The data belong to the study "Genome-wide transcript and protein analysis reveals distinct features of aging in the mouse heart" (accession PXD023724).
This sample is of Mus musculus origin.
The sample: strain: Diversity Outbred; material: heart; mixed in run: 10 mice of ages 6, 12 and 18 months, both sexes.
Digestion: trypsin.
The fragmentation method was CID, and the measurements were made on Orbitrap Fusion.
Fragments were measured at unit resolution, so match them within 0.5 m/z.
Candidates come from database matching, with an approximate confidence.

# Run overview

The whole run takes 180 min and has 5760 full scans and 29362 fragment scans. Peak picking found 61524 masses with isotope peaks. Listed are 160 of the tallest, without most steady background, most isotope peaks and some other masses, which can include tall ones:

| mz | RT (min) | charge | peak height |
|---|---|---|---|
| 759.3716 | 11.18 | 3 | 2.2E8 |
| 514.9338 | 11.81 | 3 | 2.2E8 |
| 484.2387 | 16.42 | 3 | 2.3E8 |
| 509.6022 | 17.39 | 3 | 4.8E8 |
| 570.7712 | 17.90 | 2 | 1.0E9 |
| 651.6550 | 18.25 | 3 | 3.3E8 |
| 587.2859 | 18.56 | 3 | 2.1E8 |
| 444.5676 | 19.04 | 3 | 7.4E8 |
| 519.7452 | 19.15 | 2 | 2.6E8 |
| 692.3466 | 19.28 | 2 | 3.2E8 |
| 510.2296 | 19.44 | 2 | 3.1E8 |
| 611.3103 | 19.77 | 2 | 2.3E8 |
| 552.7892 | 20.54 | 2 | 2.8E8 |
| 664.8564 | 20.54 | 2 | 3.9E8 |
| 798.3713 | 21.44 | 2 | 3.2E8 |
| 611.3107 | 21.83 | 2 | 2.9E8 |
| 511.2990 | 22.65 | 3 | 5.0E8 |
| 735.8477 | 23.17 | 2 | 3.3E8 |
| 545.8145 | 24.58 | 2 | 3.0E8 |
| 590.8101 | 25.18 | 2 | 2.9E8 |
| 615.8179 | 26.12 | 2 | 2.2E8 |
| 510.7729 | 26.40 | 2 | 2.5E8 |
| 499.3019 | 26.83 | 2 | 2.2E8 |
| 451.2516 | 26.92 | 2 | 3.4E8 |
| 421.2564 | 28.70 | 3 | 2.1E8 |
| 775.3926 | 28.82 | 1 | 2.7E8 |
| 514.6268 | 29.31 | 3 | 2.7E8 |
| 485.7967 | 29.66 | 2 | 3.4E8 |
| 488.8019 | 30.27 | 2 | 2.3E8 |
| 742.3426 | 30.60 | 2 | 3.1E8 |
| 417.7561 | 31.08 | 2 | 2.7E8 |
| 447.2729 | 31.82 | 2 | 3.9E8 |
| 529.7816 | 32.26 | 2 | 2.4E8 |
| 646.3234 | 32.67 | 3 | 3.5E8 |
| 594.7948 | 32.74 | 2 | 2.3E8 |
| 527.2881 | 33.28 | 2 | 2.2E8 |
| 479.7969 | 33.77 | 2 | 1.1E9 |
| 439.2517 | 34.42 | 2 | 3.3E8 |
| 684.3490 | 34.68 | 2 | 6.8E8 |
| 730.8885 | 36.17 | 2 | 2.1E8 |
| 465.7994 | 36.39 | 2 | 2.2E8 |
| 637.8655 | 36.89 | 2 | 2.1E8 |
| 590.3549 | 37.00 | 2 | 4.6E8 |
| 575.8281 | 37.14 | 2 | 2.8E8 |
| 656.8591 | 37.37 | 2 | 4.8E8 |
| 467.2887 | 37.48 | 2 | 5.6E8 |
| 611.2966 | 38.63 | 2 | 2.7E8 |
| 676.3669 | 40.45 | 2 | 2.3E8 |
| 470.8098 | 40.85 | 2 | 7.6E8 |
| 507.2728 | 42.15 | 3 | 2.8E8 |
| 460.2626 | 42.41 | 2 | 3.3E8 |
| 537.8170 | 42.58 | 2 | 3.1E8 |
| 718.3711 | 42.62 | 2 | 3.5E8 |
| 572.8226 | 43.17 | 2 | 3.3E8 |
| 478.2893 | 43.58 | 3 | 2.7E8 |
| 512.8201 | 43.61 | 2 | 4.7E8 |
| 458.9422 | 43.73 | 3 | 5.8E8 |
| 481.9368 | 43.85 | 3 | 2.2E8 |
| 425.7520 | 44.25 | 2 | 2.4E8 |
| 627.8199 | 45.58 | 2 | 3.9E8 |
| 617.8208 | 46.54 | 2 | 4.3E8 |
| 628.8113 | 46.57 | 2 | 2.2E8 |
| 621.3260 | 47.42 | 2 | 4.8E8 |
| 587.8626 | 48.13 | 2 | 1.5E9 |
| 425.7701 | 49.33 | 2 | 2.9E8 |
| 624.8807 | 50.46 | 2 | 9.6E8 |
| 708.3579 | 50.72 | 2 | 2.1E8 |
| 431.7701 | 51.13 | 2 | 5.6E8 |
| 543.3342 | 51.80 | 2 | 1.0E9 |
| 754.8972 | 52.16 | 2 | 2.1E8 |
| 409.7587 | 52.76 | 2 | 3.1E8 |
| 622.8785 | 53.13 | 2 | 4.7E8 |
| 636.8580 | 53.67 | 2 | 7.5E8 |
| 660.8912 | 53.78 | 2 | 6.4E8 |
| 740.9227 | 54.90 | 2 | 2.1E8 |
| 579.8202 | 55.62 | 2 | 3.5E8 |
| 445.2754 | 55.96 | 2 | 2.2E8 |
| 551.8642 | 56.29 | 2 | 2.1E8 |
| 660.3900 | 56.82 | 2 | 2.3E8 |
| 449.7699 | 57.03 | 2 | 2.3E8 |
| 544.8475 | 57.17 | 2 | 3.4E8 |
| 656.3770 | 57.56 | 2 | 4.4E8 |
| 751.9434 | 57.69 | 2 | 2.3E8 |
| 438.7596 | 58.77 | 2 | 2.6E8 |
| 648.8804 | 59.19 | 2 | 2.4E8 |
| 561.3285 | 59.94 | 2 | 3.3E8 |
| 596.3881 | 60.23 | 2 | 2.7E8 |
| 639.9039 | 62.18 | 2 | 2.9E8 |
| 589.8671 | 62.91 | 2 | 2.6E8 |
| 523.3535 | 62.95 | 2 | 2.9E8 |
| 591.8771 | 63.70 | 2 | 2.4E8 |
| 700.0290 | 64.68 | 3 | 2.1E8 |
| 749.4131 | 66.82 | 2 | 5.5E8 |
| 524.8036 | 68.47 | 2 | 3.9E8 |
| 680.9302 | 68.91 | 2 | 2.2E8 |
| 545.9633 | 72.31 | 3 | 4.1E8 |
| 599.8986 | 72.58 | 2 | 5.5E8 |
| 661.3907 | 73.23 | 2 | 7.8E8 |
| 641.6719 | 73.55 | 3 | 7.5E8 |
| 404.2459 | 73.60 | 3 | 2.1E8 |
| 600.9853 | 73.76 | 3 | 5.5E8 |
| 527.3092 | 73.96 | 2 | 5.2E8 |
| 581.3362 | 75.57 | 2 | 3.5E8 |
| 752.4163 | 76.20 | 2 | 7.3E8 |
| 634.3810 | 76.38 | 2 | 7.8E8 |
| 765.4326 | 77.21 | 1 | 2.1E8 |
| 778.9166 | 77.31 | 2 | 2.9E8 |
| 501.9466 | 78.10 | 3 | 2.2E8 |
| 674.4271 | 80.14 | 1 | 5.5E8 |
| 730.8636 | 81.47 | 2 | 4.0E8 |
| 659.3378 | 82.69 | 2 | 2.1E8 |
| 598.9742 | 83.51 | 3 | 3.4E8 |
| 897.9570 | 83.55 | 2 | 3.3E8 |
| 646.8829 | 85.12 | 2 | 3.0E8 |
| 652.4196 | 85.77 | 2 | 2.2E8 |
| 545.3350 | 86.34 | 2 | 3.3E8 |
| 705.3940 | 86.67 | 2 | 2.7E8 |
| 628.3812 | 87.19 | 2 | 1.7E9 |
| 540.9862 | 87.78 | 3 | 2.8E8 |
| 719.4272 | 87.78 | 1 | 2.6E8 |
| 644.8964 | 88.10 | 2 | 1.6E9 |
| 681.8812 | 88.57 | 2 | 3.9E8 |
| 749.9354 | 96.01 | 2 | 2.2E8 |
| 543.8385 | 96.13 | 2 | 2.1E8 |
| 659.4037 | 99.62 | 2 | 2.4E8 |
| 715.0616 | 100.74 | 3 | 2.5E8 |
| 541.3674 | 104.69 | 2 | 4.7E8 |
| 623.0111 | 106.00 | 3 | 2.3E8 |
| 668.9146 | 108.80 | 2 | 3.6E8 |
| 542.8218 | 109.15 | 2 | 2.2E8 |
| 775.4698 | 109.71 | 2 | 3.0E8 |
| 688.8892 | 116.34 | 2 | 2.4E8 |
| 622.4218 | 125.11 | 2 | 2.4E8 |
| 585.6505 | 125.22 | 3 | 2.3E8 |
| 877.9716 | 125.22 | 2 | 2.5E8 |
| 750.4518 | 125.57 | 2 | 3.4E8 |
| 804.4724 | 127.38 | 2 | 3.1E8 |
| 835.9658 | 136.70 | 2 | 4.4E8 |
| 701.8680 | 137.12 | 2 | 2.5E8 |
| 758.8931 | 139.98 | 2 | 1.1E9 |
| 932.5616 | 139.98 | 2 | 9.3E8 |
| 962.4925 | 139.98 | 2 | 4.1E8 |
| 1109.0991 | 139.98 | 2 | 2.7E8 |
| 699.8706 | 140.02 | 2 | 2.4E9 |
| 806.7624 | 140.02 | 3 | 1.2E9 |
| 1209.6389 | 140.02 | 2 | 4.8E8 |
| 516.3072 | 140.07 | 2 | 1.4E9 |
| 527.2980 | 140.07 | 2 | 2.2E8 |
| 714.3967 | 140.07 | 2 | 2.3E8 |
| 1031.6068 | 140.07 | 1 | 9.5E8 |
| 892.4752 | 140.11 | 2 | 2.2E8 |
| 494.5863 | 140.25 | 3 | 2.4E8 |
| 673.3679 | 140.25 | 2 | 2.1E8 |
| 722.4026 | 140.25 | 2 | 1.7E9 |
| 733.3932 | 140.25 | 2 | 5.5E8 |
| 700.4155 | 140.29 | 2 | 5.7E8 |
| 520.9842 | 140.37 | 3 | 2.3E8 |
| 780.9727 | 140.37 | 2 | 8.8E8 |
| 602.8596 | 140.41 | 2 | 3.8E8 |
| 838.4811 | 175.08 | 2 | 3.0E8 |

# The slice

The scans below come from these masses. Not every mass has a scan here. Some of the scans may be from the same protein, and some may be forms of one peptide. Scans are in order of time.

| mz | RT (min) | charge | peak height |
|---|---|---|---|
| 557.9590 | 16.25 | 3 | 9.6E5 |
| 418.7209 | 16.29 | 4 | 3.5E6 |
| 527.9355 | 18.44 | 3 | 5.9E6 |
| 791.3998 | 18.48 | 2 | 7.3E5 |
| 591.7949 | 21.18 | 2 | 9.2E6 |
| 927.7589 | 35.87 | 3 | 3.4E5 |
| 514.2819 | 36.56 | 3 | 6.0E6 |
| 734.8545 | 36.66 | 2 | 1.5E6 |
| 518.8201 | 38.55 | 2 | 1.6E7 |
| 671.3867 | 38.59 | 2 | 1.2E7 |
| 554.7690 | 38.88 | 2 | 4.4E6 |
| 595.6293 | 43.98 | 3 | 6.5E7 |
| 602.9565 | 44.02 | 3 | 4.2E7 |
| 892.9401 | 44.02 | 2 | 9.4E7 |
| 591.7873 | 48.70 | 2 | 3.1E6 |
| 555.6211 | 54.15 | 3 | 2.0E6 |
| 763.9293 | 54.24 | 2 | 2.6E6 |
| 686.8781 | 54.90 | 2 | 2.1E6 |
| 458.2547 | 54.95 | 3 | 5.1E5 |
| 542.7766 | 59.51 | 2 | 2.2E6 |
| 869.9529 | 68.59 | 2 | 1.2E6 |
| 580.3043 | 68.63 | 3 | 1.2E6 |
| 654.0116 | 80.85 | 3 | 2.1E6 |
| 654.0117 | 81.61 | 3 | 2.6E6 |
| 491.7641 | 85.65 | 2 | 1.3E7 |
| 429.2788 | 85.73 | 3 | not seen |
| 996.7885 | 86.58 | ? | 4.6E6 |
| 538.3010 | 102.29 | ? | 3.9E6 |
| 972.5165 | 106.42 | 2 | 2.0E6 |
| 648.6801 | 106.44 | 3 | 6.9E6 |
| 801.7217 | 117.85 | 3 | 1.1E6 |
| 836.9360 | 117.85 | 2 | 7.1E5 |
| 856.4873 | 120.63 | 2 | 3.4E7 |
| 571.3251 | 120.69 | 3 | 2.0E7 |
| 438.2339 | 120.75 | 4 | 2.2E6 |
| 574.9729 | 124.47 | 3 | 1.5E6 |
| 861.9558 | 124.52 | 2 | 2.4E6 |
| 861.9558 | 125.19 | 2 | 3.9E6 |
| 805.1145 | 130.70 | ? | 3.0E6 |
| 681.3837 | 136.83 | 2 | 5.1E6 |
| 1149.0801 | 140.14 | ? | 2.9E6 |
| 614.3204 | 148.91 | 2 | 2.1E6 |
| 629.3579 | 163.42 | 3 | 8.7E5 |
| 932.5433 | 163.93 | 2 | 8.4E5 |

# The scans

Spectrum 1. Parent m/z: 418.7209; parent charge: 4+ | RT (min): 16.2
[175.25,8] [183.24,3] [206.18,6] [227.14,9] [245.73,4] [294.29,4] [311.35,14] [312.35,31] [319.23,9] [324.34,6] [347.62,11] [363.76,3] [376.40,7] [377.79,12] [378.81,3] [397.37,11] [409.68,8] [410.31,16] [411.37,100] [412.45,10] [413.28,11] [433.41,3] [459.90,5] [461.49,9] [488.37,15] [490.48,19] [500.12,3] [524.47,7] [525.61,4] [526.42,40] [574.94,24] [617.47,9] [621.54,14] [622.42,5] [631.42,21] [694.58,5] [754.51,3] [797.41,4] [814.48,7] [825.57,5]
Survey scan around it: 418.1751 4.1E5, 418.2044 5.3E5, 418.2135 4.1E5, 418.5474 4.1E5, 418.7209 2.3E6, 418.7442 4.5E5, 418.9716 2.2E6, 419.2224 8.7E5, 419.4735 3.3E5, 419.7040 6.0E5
Top candidate: (tmt)-EEEHAPEPIVHR
Confidence: 0.99
Source protein: Cardiomyopathy-associated protein 5 (Cmya5, Q70KF4)
Interpreted peaks: y1 (175.25), y3^2 (206.18), y2-18 (294.29), y5^2 (311.35), y2 (312.35), b4^2 (377.79), y3 (411.37), y3 M+1 (412.45), b5^2 (413.28), y8^2 (459.90), b2 (488.37), y4 (524.47), b7^2 (526.42), b8^2 (574.94), b3 (617.47), y5 (621.54), b9^2 (631.42), b4 (754.51), b5 (825.57)

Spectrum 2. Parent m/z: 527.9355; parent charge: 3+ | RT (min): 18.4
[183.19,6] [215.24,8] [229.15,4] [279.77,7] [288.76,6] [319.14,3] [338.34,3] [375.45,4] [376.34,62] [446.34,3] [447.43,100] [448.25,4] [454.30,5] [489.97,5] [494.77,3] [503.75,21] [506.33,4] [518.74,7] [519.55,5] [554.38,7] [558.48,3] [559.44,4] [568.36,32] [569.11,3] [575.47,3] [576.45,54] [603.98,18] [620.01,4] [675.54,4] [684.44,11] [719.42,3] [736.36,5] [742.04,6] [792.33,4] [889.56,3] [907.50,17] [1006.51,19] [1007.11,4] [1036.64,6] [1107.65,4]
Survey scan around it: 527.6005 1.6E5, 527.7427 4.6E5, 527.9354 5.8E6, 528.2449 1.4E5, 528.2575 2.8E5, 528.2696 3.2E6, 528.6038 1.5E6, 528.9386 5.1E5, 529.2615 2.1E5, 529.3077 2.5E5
Top candidate: VDEERYDVEAK(tmt)
Confidence: 0.99
Source protein: Troponin I, cardiac muscle (Tnni3, P48787)
Interpreted peaks: b2 (215.24), y3^2 (288.76), y4^2 (338.34), y1 (376.34), y2 (447.43), y2 M+1 (448.25), b7^2 (454.30), b8^2 (503.75), y3-18 (558.48), b9^2 (568.36), y3 (576.45), b10^2 (603.98), y8^2 (620.01), y4 (675.54), y9^2 (684.44), y10^2 (742.04), b6 (792.33), b7 (907.50), b8 (1006.51)

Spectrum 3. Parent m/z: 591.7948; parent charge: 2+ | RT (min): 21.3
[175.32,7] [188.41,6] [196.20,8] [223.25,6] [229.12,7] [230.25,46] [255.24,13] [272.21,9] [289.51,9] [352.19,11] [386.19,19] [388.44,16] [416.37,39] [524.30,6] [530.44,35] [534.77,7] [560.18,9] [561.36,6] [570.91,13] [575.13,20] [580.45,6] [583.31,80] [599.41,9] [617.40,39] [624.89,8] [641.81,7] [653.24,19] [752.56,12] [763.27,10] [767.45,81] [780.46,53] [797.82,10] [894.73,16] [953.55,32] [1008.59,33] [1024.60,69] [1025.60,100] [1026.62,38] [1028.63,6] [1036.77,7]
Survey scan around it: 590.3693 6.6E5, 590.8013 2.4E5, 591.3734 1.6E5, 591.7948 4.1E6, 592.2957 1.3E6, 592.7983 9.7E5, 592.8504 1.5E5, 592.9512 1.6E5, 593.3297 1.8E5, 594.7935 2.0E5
Top candidate: (tmt)-WNSYNNR
Confidence: 0.99
Source protein: Protein NDRG2 (Ndrg2, Q9QYG0)
Interpreted peaks: y1 (175.32), y2-17 (272.21), y3-17 (386.19), a1 (388.44), b1 (416.37), b2 (530.44), b3-18 (599.41), b3 (617.40), y5 (653.24), y6 (767.45), b4 (780.46), b6 (1008.59)

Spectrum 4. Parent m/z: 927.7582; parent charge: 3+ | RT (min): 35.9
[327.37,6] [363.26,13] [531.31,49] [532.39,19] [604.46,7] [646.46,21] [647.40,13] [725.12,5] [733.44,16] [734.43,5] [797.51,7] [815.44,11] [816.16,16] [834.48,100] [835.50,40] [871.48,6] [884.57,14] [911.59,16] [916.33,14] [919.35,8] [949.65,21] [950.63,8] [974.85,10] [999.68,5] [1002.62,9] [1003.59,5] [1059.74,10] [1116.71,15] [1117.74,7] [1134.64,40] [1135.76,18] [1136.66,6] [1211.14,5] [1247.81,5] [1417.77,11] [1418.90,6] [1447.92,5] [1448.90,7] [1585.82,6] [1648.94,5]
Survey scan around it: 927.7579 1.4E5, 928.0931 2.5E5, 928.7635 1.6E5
Top candidate: (tmt)-EESC(cam)VPASQETSLGQDTSDPASTR
Confidence: 0.90
Source protein: A-kinase anchor protein 1, mitochondrial (Akap1, O08715)
Interpreted peaks: y3 (363.26), y5 (531.31), y5 M+1 (532.39), y6 (646.46), y7 (733.44), y7 M+1 (734.43), b13-18^2 (815.44), y8 or b5 (834.48), y9 (949.65), y9 M+1 (950.63), y19^2 or b16^2 (974.85), b7 (1002.62), b7 M+1 (1003.59), b18-18^2 or y10-18 (1059.74), y11-18 (1116.71), y11-18 M+1 (1117.74), y11 (1134.64), y11 M+1 (1135.76), y12 (1247.81), y14-18 (1417.77), y14-18 M+1 (1418.90), b11 (1447.92)

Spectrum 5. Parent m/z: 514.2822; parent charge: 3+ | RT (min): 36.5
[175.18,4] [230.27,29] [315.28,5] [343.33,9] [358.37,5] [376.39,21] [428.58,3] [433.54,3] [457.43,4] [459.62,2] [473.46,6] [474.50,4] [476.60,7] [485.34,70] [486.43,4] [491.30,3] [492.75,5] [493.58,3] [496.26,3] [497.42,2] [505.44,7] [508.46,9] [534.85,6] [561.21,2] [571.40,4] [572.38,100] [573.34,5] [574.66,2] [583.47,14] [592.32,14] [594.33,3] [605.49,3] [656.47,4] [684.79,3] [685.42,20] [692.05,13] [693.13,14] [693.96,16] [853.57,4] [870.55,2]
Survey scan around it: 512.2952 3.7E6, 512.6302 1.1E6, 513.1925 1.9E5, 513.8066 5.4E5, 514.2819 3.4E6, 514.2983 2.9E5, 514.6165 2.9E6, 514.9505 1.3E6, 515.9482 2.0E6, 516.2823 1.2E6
Top candidate: none found

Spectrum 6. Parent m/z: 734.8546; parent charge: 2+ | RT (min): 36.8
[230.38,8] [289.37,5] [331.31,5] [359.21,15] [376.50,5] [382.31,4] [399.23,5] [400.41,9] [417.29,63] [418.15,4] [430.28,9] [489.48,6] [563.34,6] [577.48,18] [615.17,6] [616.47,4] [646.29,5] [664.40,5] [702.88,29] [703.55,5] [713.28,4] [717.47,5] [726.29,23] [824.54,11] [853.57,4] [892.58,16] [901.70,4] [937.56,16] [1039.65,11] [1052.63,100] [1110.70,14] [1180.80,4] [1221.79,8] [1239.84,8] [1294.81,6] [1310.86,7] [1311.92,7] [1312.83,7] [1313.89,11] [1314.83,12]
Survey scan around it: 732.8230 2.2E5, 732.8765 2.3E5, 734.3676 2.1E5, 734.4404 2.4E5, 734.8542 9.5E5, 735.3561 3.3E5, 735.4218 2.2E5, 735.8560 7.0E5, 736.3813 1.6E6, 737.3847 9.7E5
Top candidate: (tmt)-EAFSC(cam)IDQNR
Confidence: 0.99
Source protein: Myosin regulatory light chain 2, atrial isoform (Myl7, Q9QVP4)
Interpreted peaks: y2 (289.37), a1 (331.31), b1 (359.21), y3-17 (400.41), y3 (417.29), y3 M+1 (418.15), b2 (430.28), b3 (577.48), b4 (664.40), p-18^2 (726.29), b5 (824.54), y7 (892.58), b6 (937.56), y8 (1039.65), b7 (1052.63), y9 (1110.70), b8 (1180.80), b9 (1294.81)

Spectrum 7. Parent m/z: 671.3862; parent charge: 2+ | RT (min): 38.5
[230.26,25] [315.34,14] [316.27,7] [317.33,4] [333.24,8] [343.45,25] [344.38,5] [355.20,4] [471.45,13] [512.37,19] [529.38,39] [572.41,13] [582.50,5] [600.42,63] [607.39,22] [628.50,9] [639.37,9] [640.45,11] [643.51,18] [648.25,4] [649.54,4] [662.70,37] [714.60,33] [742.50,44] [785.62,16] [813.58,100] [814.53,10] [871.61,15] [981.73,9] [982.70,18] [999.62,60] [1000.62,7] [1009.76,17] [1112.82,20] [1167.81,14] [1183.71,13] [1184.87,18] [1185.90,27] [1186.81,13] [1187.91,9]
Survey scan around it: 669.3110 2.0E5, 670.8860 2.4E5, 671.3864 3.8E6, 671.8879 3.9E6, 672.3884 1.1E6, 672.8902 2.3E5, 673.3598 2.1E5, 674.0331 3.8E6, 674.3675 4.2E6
Top candidate: (tmt)-IQENVPVGTR
Confidence: 0.99
Source protein: Desmocollin-2 (Dsc2, P55292)
Interpreted peaks: a1 or y3-18 (315.34), y3 (333.24), b1 (343.45), b2 (471.45), y5-17 (512.37), y5 (529.38), a3 (572.41), b3-18 (582.50), b3 (600.42), y6 (628.50), p-18^2 (662.70), b4 (714.60), y7 (742.50), a5 (785.62), b5 (813.58), b5 M+1 (814.53), y8 (871.61), a7 or y9-18 (981.73), y9-17 (982.70), y9 (999.62), y9 M+1 (1000.62), b7 (1009.76), b9 (1167.81)

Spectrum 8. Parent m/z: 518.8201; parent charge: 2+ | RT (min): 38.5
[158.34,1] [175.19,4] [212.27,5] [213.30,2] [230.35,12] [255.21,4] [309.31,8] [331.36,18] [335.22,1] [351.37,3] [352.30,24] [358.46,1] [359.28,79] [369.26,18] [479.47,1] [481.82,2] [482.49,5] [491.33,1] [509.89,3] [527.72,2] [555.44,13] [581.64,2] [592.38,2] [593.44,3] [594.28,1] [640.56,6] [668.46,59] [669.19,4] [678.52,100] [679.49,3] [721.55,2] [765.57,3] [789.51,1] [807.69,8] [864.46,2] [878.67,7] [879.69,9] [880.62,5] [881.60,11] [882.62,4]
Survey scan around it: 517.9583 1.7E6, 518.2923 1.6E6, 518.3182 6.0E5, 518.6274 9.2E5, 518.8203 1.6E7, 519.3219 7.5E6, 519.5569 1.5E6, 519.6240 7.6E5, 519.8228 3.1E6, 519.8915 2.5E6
Top candidate: (tmt)-EPVLPPR
Confidence: 0.99
Source protein: NADH dehydrogenase [ubiquinone] 1 beta subcomplex subunit 6 (Ndufb6, Q3UIU2)
Interpreted peaks: y1 (175.19), y2-17 (255.21), a1 (331.36), y3-18 (351.37), y3-17 (352.30), b1 (359.28), y3 (369.26), y4 (482.49), p-18^2 (509.89), b3 (555.44), a4 (640.56), b4 (668.46), y6 (678.52), y6 M+1 (679.49), b5 (765.57)

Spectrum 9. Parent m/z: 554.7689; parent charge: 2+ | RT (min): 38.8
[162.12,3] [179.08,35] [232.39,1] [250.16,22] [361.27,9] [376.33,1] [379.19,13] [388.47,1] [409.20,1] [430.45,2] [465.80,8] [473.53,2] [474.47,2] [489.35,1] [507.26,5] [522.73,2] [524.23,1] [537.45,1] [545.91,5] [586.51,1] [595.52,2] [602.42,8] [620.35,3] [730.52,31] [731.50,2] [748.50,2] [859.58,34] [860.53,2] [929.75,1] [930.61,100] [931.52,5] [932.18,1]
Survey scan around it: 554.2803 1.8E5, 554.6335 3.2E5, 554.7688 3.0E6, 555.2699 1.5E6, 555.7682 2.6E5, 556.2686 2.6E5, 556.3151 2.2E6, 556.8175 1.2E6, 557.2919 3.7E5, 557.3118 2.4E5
Top candidate: (tmt)-MQLQEAC(cam)
Confidence: 0.99
Source protein: Tripartite motif-containing protein 72 (Trim72, Q1XH17)
Interpreted peaks: y1-17 (162.12), y1 (179.08), y2 (250.16), b1 (361.27), y3 (379.19), y4 (507.26), p-18^2 (545.91), b3 (602.42), y5 (620.35), b4 (730.52), b4 M+1 (731.50), y6 (748.50), b5 (859.58), b5 M+1 (860.53), b6 (930.61), b6 M+1 (931.52)

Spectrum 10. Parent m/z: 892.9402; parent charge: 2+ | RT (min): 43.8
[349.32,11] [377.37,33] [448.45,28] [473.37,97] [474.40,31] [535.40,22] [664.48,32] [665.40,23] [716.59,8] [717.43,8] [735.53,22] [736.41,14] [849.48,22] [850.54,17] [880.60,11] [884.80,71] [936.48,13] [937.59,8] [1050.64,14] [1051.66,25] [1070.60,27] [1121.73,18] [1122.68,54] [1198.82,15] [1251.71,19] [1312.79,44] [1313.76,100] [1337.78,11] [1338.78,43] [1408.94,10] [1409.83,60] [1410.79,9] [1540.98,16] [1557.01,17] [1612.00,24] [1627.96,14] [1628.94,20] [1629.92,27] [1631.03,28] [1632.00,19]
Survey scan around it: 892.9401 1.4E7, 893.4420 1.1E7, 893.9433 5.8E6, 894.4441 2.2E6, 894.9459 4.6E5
Top candidate: (tmt)-FASEANGYQDNIAR
Confidence: 0.99
Source protein: Desmin (Des, P31001)
Interpreted peaks: a1 (349.32), b1 (377.37), b2 (448.45), y4 (473.37), y4 M+1 (474.40), b3 (535.40), b4 (664.48), y6 (716.59), b5 (735.53), b5 M+1 (736.41), b6 (849.48), y8 (936.48), y8 M+1 (937.59), y9 (1050.64), b8-18 (1051.66), y10 (1121.73), b10 (1312.79), y12 (1337.78), y13 or b11-18 (1408.94), b11-17 (1409.83), b11-17 M+1 (1410.79)

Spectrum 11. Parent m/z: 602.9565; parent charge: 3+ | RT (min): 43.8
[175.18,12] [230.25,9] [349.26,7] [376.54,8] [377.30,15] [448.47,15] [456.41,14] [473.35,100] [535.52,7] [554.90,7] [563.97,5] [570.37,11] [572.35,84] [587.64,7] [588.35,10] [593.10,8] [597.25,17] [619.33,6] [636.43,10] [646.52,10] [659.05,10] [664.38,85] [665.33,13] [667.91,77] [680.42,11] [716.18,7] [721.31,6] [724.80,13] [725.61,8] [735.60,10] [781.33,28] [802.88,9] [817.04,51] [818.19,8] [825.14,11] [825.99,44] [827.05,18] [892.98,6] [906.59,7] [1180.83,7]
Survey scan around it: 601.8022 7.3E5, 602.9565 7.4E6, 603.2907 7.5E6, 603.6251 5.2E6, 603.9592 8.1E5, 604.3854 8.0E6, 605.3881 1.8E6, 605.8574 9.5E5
Top candidate: unidentified

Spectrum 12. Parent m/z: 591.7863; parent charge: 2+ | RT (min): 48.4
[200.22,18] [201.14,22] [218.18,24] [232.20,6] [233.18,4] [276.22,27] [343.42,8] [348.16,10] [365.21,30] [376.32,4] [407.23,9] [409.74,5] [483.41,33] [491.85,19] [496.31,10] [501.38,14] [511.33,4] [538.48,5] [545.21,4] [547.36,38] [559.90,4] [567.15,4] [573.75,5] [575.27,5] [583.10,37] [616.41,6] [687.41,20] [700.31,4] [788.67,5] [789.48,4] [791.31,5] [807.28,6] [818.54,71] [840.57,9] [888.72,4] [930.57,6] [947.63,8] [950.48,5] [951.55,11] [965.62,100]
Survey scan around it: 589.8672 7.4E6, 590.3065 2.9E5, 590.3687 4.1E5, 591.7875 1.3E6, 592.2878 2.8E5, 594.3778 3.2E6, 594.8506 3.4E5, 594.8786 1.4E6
Top candidate: (tmt)-ISADAMM(ox)QA
Confidence: 0.99
Source protein: Troponin I, cardiac muscle (Tnni3, P48787)
Interpreted peaks: y2-18 (200.22), y2-17 (201.14), y2 (218.18), b1 (343.42), y3-17 (348.16), y3 (365.21), b3-18 (483.41), y4 (496.31), b3 (501.38), p-18^2 (583.10), b4 (616.41), b5 (687.41), b6 (818.54), y8 (840.57), b7-18 (947.63), b7 (965.62)

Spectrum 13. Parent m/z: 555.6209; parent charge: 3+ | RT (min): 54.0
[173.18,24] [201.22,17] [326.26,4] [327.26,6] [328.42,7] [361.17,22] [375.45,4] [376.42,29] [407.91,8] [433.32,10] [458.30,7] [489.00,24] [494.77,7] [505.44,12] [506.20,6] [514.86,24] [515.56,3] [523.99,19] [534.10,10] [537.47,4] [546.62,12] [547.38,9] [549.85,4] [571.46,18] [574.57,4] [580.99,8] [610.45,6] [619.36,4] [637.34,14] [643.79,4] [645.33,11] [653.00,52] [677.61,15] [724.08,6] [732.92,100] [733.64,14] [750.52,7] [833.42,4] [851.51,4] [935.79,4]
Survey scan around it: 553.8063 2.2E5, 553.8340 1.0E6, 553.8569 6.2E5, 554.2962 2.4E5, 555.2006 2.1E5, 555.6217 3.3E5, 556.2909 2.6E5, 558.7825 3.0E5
Top candidate: SLC(cam)YIITHGDEK(tmt)
Confidence: 0.99
Source protein: Myosin regulatory light chain 2, atrial isoform (Myl7, Q9QVP4)
Interpreted peaks: a2 (173.18), b2 (201.22), b3 (361.17), y1 (376.42), y5^2 (407.91), y6^2 (458.30), b8^2 (494.77), y2 (505.44), p-18^3 (549.85), y8^2 (571.46), b10^2 (580.99), b5-18 (619.36), b5 (637.34), b11^2 (645.33), y9^2 (653.00), y4 (677.61), y10-18^2 (724.08), y10^2 (732.92), b6 (750.52), b7 (851.51)

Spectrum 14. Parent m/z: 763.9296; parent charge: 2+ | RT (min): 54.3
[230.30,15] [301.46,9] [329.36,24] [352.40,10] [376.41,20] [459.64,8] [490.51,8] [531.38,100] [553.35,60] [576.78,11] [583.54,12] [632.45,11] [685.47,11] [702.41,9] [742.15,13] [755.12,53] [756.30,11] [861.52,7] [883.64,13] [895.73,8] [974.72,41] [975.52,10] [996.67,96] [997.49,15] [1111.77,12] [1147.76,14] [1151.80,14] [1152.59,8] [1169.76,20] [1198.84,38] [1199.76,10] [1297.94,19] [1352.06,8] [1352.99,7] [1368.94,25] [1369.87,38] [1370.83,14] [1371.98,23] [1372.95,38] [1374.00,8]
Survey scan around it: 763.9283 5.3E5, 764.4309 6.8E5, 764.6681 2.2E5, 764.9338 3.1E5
Top candidate: (tmt)-VSDLTQAANK(tmt) and a sodium ion in place of a proton (+21.982 Da), position not fixed by the fragments
Confidence: 0.90
Source protein: Desmin (Des, P31001)
Interpreted peaks: a1 (301.46), b1 (329.36), y1 (376.41), y2 (490.51), b3 (553.35), y4 (632.45), p-18^2 (755.12), y6 (861.52), b6 (895.73), y7 (974.72), y8 (1111.77), b9 (1151.80), y9 (1198.84), y9 M+1 (1199.76)

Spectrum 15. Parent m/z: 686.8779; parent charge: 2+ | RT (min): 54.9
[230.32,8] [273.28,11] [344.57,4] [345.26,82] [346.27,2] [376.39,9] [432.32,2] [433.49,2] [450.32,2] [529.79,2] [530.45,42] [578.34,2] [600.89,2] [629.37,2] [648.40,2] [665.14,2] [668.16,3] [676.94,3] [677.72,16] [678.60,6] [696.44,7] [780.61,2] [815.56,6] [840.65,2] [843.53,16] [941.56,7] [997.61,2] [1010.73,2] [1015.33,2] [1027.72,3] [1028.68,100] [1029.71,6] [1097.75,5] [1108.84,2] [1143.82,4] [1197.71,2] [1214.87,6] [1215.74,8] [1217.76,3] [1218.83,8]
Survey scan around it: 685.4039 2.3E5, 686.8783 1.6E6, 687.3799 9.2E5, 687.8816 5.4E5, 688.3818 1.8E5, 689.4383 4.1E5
Top candidate: (tmt)-N(deam)STYFPGK(tmt)
Confidence: 0.99
Source protein: Band 3 anion transport protein (Slc4a1, P04919)
Interpreted peaks: b1 (345.26), y1 (376.39), b2 (432.32), y3 (530.45), b4 (696.44), a5 (815.56), b5 (843.53), y6 (941.56), b7 (997.61), y7-18 (1010.73), y7 (1028.68), y7 M+1 (1029.71)

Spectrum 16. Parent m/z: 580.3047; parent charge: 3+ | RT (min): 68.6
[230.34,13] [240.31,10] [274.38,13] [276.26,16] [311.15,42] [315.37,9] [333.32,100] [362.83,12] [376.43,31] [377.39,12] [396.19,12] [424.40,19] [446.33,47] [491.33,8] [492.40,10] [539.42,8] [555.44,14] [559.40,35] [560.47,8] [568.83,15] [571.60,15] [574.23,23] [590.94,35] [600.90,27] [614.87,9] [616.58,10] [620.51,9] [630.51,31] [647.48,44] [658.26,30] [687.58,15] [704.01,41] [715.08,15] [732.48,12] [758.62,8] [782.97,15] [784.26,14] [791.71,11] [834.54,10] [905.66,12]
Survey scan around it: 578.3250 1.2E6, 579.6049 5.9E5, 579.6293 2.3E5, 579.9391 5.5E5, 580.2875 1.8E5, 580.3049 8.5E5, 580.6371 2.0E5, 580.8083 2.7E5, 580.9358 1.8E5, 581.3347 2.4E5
Top candidate: (tmt)-ISADAM(ox)M(ox)QALLGTR
Confidence: 0.99
Source protein: Troponin I, cardiac muscle (Tnni3, P48787)
Interpreted peaks: y2 (276.26), a1 (315.37), y3 (333.32), y4 (446.33), b7^2 (491.33), b8^2 (555.44), y5 (559.40), y5 M+1 (560.47), b9^2 (590.94), b4 (616.58), y6 (630.51), b10^2 (647.48), b5 (687.58), b11^2 (704.01), b12^2 (732.48), y7 (758.62), b13^2 (782.97), b6 (834.54), y8 (905.66)

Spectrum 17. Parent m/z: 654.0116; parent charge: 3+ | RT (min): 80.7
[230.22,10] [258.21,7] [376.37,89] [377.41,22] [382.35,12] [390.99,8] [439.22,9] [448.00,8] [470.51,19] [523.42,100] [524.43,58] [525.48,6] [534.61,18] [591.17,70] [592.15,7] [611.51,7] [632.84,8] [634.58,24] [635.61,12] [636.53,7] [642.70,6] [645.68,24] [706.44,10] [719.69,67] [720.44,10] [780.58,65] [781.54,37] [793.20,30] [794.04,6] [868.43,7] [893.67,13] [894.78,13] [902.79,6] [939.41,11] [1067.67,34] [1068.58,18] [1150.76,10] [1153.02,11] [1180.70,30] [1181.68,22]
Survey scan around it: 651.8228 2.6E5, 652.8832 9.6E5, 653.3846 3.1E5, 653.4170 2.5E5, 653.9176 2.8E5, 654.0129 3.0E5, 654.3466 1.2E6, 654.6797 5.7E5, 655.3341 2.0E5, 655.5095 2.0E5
Top candidate: (tmt)-SM(ox)FEQAQIQEFK(tmt)
Confidence: 0.99
Source protein: Myosin regulatory light chain 2, atrial isoform (Myl7, Q9QVP4)
Interpreted peaks: y1 (376.37), y1 M+1 (377.41), y4^2 (390.99), b6^2 (470.51), y2 (523.42), b7^2 (534.61), b8^2 (591.17), y3-18 (634.58), y3-18 M+1 (635.61), b10^2 (719.69), y4 (780.58), y4 M+1 (781.54), b11^2 (793.20), b5 (868.43), y5 (893.67), b6 (939.41), b7 (1067.67), b7 M+1 (1068.58), b8 (1180.70), b8 M+1 (1181.68)

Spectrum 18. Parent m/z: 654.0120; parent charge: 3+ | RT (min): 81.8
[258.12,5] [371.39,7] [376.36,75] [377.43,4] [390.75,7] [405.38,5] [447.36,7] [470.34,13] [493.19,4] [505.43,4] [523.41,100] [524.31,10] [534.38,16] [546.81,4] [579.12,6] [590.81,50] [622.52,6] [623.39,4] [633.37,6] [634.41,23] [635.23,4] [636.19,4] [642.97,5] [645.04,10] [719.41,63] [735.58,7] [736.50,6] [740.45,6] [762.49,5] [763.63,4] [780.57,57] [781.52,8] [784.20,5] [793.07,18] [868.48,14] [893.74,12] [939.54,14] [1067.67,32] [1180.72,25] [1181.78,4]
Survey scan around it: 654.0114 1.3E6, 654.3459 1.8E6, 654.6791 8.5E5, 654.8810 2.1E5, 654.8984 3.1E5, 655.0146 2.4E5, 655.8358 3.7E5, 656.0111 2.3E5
The same precursor as scan 17. Shared peaks include scan 17's b8^2, b10^2, b11^2, y1, y2, y4, y4^2 and y5.
Top candidate: (tmt)-SM(ox)FEQAQIQEFK(tmt)
Confidence: 0.99
Source protein: Myosin regulatory light chain 2, atrial isoform (Myl7, Q9QVP4)
Interpreted peaks: y1 (376.36), y1 M+1 (377.43), y4^2 (390.75), b6^2 (470.34), y2-18 (505.43), y2 (523.41), y2 M+1 (524.31), b7^2 (534.38), y7^2 (546.81), b8^2 (590.81), y3-18 (634.41), y3-18 M+1 (635.23), b10^2 (719.41), b4 (740.45), y4-18 (762.49), y4 (780.57), y4 M+1 (781.52), b11-18^2 (784.20), b11^2 (793.07), b5 (868.48), y5 (893.74), b6 (939.54), b7 (1067.67), b8 (1180.72), b8 M+1 (1181.78)

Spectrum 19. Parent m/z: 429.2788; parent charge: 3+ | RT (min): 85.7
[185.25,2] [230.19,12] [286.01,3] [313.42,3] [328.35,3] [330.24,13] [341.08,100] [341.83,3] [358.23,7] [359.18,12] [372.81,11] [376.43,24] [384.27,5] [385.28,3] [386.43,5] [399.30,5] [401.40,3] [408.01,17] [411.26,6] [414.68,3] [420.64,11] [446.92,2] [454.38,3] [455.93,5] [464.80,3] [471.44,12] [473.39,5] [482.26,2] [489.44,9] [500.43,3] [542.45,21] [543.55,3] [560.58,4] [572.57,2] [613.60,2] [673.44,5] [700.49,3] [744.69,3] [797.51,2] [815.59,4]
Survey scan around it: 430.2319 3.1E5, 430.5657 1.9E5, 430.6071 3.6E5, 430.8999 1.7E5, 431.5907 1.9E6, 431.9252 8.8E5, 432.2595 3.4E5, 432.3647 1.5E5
Top candidate: (tmt)-GAITQPLK(tmt)
Confidence: 0.99
Source protein: Zinc finger protein 532 (Znf532, Q6NXK2)
Interpreted peaks: a2 (330.24), y1-17 (359.18), y1 (376.43), y6^2 (464.80), b3 or y2-18 (471.44), y2 (489.44), y7^2 (500.43), b4 (572.57), b5 (700.49), b6 (797.51), y5 (815.59)

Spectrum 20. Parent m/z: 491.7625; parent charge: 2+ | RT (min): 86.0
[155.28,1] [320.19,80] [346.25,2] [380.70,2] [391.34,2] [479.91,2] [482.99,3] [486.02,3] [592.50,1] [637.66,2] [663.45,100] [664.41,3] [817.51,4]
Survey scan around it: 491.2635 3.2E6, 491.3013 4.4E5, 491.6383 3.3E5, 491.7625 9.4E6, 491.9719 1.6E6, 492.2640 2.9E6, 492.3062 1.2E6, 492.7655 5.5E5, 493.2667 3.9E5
Top candidate: (tmt)-TFGGAPGF
Confidence: 0.80
Source protein: Desmin (Des, P31001), if the peptide is right
Interpreted peaks: y3 (320.19), y4 (391.34), p-18^2 (482.99), b4 (592.50), b5 (663.45), b5 M+1 (664.41), b7 (817.51)

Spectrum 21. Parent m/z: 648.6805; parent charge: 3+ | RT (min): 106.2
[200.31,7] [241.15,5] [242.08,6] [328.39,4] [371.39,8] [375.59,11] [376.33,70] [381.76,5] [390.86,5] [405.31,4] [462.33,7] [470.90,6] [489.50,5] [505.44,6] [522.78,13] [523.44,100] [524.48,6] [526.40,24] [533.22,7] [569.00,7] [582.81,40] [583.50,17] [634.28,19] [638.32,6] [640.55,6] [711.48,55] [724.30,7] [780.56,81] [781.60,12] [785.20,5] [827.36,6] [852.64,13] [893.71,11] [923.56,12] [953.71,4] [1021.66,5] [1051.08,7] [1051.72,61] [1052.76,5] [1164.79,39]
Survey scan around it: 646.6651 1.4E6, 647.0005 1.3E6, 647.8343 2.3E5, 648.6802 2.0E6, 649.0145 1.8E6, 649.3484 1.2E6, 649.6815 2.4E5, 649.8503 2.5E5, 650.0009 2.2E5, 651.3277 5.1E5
Compared with scan 17, this peptide measures about 15.99 Da lighter. Recurring here: scan 17's y1, y2, y4, y4^2 and y5. Moved by the same mass, divided by the ion's charge: that scan's b5 to 852.64, b6 to 923.56, b6^2 to 462.33, b7 to 1051.72, b7^2 to 526.40.
Top candidate: (tmt)-SMFEQAQIQEFK(tmt)
Confidence: 0.99
Source protein: Myosin regulatory light chain 2, atrial isoform (Myl7, Q9QVP4)
Interpreted peaks: y1 (376.33), y4^2 (390.86), b6^2 (462.33), y2-18 (505.44), y2 (523.44), y2 M+1 (524.48), b7^2 (526.40), b8^2 (582.81), y3-18 (634.28), b10^2 (711.48), b4 (724.30), y4 (780.56), y4 M+1 (781.60), b11^2 (785.20), b5 (852.64), y5 (893.71), b6 (923.56), y6 (1021.66), b7 (1051.72), b7 M+1 (1052.76), b8 (1164.79)

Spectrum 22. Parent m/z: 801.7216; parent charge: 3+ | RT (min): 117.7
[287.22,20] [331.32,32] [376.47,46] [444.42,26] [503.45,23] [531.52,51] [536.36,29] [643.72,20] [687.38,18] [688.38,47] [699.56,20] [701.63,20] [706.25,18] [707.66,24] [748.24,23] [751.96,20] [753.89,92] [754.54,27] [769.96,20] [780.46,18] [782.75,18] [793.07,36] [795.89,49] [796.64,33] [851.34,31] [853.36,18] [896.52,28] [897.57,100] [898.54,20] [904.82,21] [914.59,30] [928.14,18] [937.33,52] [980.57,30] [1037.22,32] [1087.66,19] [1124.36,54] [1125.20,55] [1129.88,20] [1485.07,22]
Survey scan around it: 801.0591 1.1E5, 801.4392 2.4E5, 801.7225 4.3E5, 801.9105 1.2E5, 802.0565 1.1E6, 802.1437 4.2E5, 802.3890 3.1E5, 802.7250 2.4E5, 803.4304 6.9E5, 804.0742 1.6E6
Top candidate: (tmt)-TLSPGDSFSTFDTPYC(cam)K(tmt) plus a sodium ion in place of a proton (+21.982 Da), site not determined
Confidence: 0.90
Source protein: Omega-amidase NIT2 (Nit2, Q9JHW2)
Interpreted peaks: b1 (331.32), y1 (376.47), b2 (444.42), a3 (503.45), b3 (531.52), y2 (536.36), b11-18^2 (687.38), y3 (699.56), y10^2 (748.24), b12^2 (753.89), y11-18^2 (782.75), p-18^3 (795.89), y4 (796.64), b14^2 (853.36), y5 (897.57), y5 M+1 (898.54), y14-18^2 (928.14), y14^2 (937.33), y15^2 (980.57), y16^2 (1037.22)

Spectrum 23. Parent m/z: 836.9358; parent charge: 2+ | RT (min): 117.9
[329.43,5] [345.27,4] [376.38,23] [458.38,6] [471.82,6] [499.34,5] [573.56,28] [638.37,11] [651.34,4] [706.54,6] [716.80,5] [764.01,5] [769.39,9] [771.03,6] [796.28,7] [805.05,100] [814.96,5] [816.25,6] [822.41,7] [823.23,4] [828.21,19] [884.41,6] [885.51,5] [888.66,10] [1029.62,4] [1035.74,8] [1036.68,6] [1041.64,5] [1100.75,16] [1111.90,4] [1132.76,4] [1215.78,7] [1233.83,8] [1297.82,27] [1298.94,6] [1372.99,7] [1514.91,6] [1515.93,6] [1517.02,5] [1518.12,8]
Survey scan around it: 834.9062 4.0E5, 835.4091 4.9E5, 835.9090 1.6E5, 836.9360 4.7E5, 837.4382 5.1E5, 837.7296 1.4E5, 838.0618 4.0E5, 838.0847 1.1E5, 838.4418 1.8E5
Top candidate: (tmt)-VEDAM(ox)LMFDK(tmt)
Confidence: 0.60
Next best: (tmt)-VEDAMLM(ox)FDK(tmt) (0.35)
Same sequence; the site is what is uncertain.
Source protein: RNA-binding protein Musashi homolog 2 (Msi2, Q920Q6)
Interpreted peaks, taking the likeliest candidate: b1 (329.43), y1 (376.38), b2 (458.38), b3 (573.56), y3 (638.37), y4 (769.39), p-18^2 (828.21), y6 (1029.62), b7 (1035.74), b7 M+1 (1036.68), y7 (1100.75), y8 (1215.78), b9 (1297.82), b9 M+1 (1298.94)

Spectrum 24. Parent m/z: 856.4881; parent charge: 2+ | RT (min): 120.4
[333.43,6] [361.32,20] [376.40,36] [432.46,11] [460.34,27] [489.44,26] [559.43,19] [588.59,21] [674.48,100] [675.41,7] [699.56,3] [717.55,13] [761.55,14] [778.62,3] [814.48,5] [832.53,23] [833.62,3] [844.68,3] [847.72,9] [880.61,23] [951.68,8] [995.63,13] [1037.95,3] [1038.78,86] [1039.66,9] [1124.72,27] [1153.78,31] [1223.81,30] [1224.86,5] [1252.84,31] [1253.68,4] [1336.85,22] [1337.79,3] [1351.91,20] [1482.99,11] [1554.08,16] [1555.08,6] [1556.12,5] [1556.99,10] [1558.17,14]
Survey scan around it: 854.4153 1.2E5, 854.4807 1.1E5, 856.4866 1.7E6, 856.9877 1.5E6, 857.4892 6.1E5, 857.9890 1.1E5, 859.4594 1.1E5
Top candidate: (tmt)-MVVDSAYEVIK(tmt)
Confidence: 0.99
Source protein: L-lactate dehydrogenase B chain (Ldhb, P16125)
Interpreted peaks: a1 (333.43), b1 (361.32), y1 (376.40), a2 (432.46), b2 (460.34), y2 (489.44), b3 (559.43), y3 (588.59), b4 (674.48), b4 M+1 (675.41), y4-18 (699.56), y4 (717.55), b5 (761.55), b6-18 (814.48), b6 (832.53), b6 M+1 (833.62), p-18^2 (847.72), y5 (880.61), y6 (951.68), b7 (995.63), y7 (1038.78), y7 M+1 (1039.66), b8 (1124.72), y8 (1153.78), b9 (1223.81), b9 M+1 (1224.86), y9 (1252.84), y9 M+1 (1253.68), b10 (1336.85), b10 M+1 (1337.79), y10 (1351.91)

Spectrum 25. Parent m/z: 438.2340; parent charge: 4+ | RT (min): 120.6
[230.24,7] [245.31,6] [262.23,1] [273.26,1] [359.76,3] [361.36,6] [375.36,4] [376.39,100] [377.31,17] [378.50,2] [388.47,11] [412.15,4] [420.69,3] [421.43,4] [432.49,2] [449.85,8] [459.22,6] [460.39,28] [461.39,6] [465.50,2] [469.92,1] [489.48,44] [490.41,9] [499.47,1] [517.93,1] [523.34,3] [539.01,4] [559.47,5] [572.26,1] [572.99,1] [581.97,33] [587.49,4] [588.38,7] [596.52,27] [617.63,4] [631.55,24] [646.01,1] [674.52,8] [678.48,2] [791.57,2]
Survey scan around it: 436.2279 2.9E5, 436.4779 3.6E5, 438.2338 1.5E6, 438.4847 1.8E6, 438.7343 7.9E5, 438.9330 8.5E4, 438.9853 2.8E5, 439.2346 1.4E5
Compared with scan 24, this peptide measures about 37.95 Da heavier. The peaks in common include scan 24's b1, b2, b3, b4, y1 and y2.
Top candidate: (tmt)-MVVDSAYEVIK(tmt) with a calcium ion in place of two protons (+37.947 Da) (unlocalised)
Confidence: 0.90
Source protein: L-lactate dehydrogenase B chain (Ldhb, P16125)
Interpreted peaks: y2^2 (245.31), b1 (361.36), y1 (376.39), y1 M+1 (377.31), b2 (460.39), b2 M+1 (461.39), y2 (489.48), y2 M+1 (490.41), y7^2 (539.01), b3 (559.47), b8^2 (581.97), y8-18^2 (587.49), y8^2 (596.52), b9^2 (631.55), b4 (674.52)

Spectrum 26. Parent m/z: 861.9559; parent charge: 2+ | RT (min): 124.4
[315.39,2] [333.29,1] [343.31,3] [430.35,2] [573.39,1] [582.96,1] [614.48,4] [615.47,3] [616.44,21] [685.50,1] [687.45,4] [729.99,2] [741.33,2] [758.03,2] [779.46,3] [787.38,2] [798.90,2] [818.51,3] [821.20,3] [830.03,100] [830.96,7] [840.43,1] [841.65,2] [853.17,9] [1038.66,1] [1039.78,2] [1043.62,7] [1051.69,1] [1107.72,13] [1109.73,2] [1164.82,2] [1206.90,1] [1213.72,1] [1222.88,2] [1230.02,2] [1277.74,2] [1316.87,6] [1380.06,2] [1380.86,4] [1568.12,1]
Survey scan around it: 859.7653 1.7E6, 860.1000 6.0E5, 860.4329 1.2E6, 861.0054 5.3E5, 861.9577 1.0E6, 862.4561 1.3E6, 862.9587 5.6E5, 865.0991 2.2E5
Relative to scan 16, the neutral mass is about 16.00 Da lighter. Shared peaks include scan 16's b4, b5 and y3. Shifted by that mass: that scan's b6 to 818.51.
Top candidate: (tmt)-ISADAMM(ox)QALLGTR
Confidence: 0.95
Source protein: Troponin I, cardiac muscle (Tnni3, P48787)
Interpreted peaks: y3 (333.29), b1 (343.31), b2 (430.35), b4 (616.44), b5 (687.45), b6 (818.51), p-18^2 (853.17), y10 (1107.72), b10 (1277.74), y13 (1380.86)

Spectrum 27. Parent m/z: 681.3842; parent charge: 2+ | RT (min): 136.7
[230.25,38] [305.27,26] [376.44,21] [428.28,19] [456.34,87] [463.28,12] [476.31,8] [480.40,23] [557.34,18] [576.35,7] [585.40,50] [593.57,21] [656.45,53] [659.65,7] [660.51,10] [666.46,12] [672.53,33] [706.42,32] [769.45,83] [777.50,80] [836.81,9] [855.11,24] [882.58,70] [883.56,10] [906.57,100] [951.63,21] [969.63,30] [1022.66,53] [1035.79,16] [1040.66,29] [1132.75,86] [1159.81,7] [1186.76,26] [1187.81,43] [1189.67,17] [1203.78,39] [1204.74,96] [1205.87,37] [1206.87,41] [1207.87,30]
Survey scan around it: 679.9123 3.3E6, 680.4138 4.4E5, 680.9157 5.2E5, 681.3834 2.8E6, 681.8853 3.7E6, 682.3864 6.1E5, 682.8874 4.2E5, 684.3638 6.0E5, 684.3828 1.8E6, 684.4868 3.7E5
Top candidate: (tmt)-PEEAILSAFR
Confidence: 0.99
Source protein: Myosin regulatory light chain 2, atrial isoform (Myl7, Q9QVP4)
Interpreted peaks: y2-17 (305.27), a2 (428.28), b2 (456.34), y4-17 (463.28), y4 (480.40), a3 (557.34), y5-17 (576.35), b3 (585.40), y5 (593.57), b4 (656.45), p-18^2 (672.53), y6 (706.42), b5 (769.45), y7 (777.50), b6 (882.58), b6 M+1 (883.56), y8 (906.57), b7-18 (951.63), b7 (969.63), b8-18 (1022.66), y9 (1035.79), b8 (1040.66), a9 (1159.81), b9 (1187.81)

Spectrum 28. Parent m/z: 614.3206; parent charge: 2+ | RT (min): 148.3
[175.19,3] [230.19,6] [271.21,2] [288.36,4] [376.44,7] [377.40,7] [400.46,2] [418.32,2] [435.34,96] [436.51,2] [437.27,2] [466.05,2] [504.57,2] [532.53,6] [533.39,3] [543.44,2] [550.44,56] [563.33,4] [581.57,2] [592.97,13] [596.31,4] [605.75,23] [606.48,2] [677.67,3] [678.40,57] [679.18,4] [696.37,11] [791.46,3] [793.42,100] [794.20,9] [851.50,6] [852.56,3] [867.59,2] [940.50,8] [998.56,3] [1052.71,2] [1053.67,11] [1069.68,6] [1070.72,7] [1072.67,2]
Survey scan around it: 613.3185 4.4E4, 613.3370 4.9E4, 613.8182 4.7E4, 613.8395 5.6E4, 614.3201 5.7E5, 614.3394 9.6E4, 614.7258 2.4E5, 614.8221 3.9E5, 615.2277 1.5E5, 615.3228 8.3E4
Top candidate: (tmt)-FWDN(deam)FLR
Confidence: 0.99
Source protein: NADH dehydrogenase [ubiquinone] 1 beta subcomplex subunit 6 (Ndufb6, Q3UIU2)
Interpreted peaks: y1 (175.19), y2-17 (271.21), y2 (288.36), y3-17 (418.32), y3 (435.34), y3 M+1 (436.51), y4 (550.44), b2 (563.33), b3 (678.40), b4 (793.42), y6 (851.50), y6 M+1 (852.56), b5 (940.50), b6 (1053.67)

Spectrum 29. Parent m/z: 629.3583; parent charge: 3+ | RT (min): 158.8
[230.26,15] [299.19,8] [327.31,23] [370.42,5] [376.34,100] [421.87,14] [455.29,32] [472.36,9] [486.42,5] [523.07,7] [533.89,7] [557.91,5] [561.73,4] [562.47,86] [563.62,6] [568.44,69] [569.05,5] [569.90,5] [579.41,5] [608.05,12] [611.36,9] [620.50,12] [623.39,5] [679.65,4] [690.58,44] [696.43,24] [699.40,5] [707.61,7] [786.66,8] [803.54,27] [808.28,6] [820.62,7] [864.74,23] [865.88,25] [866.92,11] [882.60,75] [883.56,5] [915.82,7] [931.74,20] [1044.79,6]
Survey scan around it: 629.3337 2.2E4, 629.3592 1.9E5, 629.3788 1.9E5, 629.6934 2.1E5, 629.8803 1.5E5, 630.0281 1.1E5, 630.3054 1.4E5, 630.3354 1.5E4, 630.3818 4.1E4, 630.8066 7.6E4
Top candidate: (tmt)-IESLNEEIAFLK(tmt), carrying a sodium ion in place of a proton (+21.982 Da) at an undetermined site
Confidence: 0.90
Source protein: Desmin (Des, P31001)
Interpreted peaks: y1 (376.34), b2 (472.36), y6^2 (486.42), b7^2 (533.89), y8^2 (608.05), p-18^3 (623.39), b10-18^2 (690.58), y4 (707.61), y5-17 (803.54), y5 (820.62)

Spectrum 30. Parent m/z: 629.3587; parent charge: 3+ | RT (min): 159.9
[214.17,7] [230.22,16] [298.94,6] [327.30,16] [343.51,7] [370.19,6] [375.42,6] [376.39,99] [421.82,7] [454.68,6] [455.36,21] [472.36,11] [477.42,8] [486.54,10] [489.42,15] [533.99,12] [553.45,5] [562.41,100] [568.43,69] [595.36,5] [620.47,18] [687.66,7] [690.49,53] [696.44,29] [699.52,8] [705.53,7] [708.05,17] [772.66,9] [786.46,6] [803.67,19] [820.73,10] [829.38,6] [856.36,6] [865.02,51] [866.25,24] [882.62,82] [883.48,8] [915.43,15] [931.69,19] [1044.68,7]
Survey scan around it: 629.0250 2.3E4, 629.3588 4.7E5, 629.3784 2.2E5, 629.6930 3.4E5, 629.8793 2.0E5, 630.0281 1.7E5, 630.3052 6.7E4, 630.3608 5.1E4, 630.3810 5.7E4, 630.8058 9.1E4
The same precursor as scan 29. The peaks in common include scan 29's b2, b7^2, y1, y5 and y6^2.
Top candidate: (tmt)-IESLNEEIAFLK(tmt) plus a sodium ion in place of a proton (+21.982 Da), site not determined
Confidence: 0.90
Source protein: Desmin (Des, P31001)
Interpreted peaks: b1 (343.51), y1 (376.39), b2 (472.36), y6-18^2 (477.42), y6^2 (486.54), y2 (489.42), b7^2 (533.99), b10-18^2 or y4-17 (690.49), b10^2 (699.52), y10^2 (708.05), y11^2 (772.66), b5 (786.46), y5-17 (803.67), y5 (820.73), b6 (915.43)

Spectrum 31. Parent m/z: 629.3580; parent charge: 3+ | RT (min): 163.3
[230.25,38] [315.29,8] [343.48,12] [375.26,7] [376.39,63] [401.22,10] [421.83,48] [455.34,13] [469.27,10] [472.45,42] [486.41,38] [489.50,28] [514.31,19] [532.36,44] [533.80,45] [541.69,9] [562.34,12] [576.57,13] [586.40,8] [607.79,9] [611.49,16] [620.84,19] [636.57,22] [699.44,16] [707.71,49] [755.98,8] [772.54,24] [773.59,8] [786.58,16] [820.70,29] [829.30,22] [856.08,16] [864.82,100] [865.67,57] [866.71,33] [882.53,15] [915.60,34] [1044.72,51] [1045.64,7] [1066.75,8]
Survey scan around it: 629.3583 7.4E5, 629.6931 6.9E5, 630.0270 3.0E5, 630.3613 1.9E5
Top candidate: not identified

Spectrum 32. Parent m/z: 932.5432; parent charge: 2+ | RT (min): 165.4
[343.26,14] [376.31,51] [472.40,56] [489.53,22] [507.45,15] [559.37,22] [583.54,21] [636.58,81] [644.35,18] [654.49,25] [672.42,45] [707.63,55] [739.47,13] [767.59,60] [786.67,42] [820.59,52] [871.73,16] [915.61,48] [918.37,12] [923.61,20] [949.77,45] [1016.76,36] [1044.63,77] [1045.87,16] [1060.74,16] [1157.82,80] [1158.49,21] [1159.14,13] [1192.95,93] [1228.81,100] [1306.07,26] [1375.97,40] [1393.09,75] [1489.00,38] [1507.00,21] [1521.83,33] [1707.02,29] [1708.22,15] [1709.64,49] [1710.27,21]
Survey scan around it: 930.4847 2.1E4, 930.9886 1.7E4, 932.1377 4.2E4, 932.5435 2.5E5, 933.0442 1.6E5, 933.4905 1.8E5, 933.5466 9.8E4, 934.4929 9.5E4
Compared with scan 29, this peptide measures about 21.98 Da lighter. The peaks in common include that scan's b2, y1, y4 and y5.
Top candidate: (tmt)-IESLNEEIAFLK(tmt)
Confidence: 0.99
Source protein: Desmin (Des, P31001)
Interpreted peaks: b1 (343.26), y1 (376.31), b2 (472.40), y2 (489.53), b3 (559.37), y3 (636.58), b4-18 (654.49), b4 (672.42), y4 (707.63), b5 (786.67), y5 (820.59), b6 (915.61), p-18^2 (923.61), y6 (949.77), b7 (1044.63), y7-18 (1060.74), b8 (1157.82), y8 (1192.95), b9 (1228.81), y9 (1306.07), b10 (1375.97), y10 (1393.09), b11 (1489.00), y11 (1521.83)

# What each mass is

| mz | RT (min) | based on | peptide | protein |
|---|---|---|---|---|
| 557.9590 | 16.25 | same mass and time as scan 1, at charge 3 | (tmt)-EEEHAPEPIVHR | Cmya5 |
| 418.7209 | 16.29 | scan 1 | (tmt)-EEEHAPEPIVHR | Cmya5 |
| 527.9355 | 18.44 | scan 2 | VDEERYDVEAK(tmt) | Tnni3 |
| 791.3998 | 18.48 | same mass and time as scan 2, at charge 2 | VDEERYDVEAK(tmt) | Tnni3 |
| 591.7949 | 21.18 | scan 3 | (tmt)-WNSYNNR | Ndrg2 |
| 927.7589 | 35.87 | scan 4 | (tmt)-EESC(cam)VPASQETSLGQDTSDPASTR | Akap1 |
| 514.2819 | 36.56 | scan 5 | not assigned | - |
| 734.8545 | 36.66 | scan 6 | (tmt)-EAFSC(cam)IDQNR | Myl7 |
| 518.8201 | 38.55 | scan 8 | (tmt)-EPVLPPR | Ndufb6 |
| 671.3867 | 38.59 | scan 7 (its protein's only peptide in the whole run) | (tmt)-IQENVPVGTR | Dsc2 (rests on one peptide) |
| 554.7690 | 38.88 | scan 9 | (tmt)-MQLQEAC(cam) | Trim72 |
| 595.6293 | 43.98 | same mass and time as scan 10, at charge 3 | (tmt)-FASEANGYQDNIAR | Des |
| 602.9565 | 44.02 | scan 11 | not assigned | - |
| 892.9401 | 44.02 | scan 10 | (tmt)-FASEANGYQDNIAR | Des |
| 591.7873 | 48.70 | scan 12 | (tmt)-ISADAMM(ox)QA | Tnni3 |
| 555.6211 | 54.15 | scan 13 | SLC(cam)YIITHGDEK(tmt) | Myl7 |
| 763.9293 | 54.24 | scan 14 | (tmt)-VSDLTQAANK(tmt) with a sodium ion in place of a proton (+21.982 Da); the site is not settled | Des |
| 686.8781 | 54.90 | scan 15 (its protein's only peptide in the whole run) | (tmt)-N(deam)STYFPGK(tmt) | Slc4a1 (rests on one peptide) |
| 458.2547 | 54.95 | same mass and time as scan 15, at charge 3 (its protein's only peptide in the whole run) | (tmt)-N(deam)STYFPGK(tmt) | Slc4a1 (rests on one peptide) |
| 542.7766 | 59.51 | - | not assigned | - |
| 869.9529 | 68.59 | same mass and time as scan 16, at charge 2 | (tmt)-ISADAM(ox)M(ox)QALLGTR | Tnni3 |
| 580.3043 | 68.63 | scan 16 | (tmt)-ISADAM(ox)M(ox)QALLGTR | Tnni3 |
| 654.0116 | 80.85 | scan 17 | (tmt)-SM(ox)FEQAQIQEFK(tmt) | Myl7 |
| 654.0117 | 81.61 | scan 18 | (tmt)-SM(ox)FEQAQIQEFK(tmt) | Myl7 |
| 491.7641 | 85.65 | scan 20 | (tmt)-TFGGAPGF (uncertain) | Des, if the peptide is right |
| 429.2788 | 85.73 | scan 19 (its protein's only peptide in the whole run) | (tmt)-GAITQPLK(tmt) | Znf532 (rests on one peptide) |
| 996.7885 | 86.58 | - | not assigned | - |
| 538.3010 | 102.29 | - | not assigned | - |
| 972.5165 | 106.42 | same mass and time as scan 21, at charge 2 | (tmt)-SMFEQAQIQEFK(tmt) | Myl7 |
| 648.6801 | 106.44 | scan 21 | (tmt)-SMFEQAQIQEFK(tmt) | Myl7 |
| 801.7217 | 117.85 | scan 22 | (tmt)-TLSPGDSFSTFDTPYC(cam)K(tmt) with a sodium ion in place of a proton (+21.982 Da); the site is not settled | Nit2 |
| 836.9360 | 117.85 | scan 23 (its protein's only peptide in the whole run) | (tmt)-VEDAM(ox)LMFDK(tmt) (site uncertain) | Msi2 (rests on one peptide) |
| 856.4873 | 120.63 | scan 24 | (tmt)-MVVDSAYEVIK(tmt) | Ldhb |
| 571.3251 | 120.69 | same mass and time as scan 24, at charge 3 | (tmt)-MVVDSAYEVIK(tmt) | Ldhb |
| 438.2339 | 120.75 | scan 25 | (tmt)-MVVDSAYEVIK(tmt) with a calcium ion in place of two protons (+37.947 Da) (unlocalised) | Ldhb |
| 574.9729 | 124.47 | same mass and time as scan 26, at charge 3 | (tmt)-ISADAMM(ox)QALLGTR | Tnni3 |
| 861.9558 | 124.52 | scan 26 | (tmt)-ISADAMM(ox)QALLGTR | Tnni3 |
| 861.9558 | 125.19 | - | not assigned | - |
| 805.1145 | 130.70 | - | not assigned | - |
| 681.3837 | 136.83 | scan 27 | (tmt)-PEEAILSAFR | Myl7 |
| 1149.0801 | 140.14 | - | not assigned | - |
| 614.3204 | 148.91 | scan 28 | (tmt)-FWDN(deam)FLR | Ndufb6 |
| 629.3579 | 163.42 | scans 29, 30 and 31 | (tmt)-IESLNEEIAFLK(tmt) plus a sodium ion in place of a proton (+21.982 Da), site not determined | Des |
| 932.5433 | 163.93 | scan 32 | (tmt)-IESLNEEIAFLK(tmt) | Des |

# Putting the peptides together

- Scans 2, 12, 16 and 26: 3 peptides of Troponin I, cardiac muscle (Tnni3, P48787). These scans cover residues 108-118 and 150-163 of its 211 residues.
- Scans 6, 13, 17, 18, 21 and 27: 4 peptides of Myosin regulatory light chain 2, atrial isoform (Myl7, Q9QVP4). These scans cover residues 27-48, 103-112 and 162-173 of its 175 residues.
- Scans 8 and 28: 2 peptides of NADH dehydrogenase [ubiquinone] 1 beta subcomplex subunit 6 (Ndufb6, Q3UIU2). These scans cover residues 32-38 and 46-52 of its 128 residues.
- Scans 10, 14, 29, 30 and 32: 3 peptides of Desmin (Des, P31001). These scans cover residues 228-239, 299-308 and 355-368 of its 469 residues. Scan 20 may belong here too.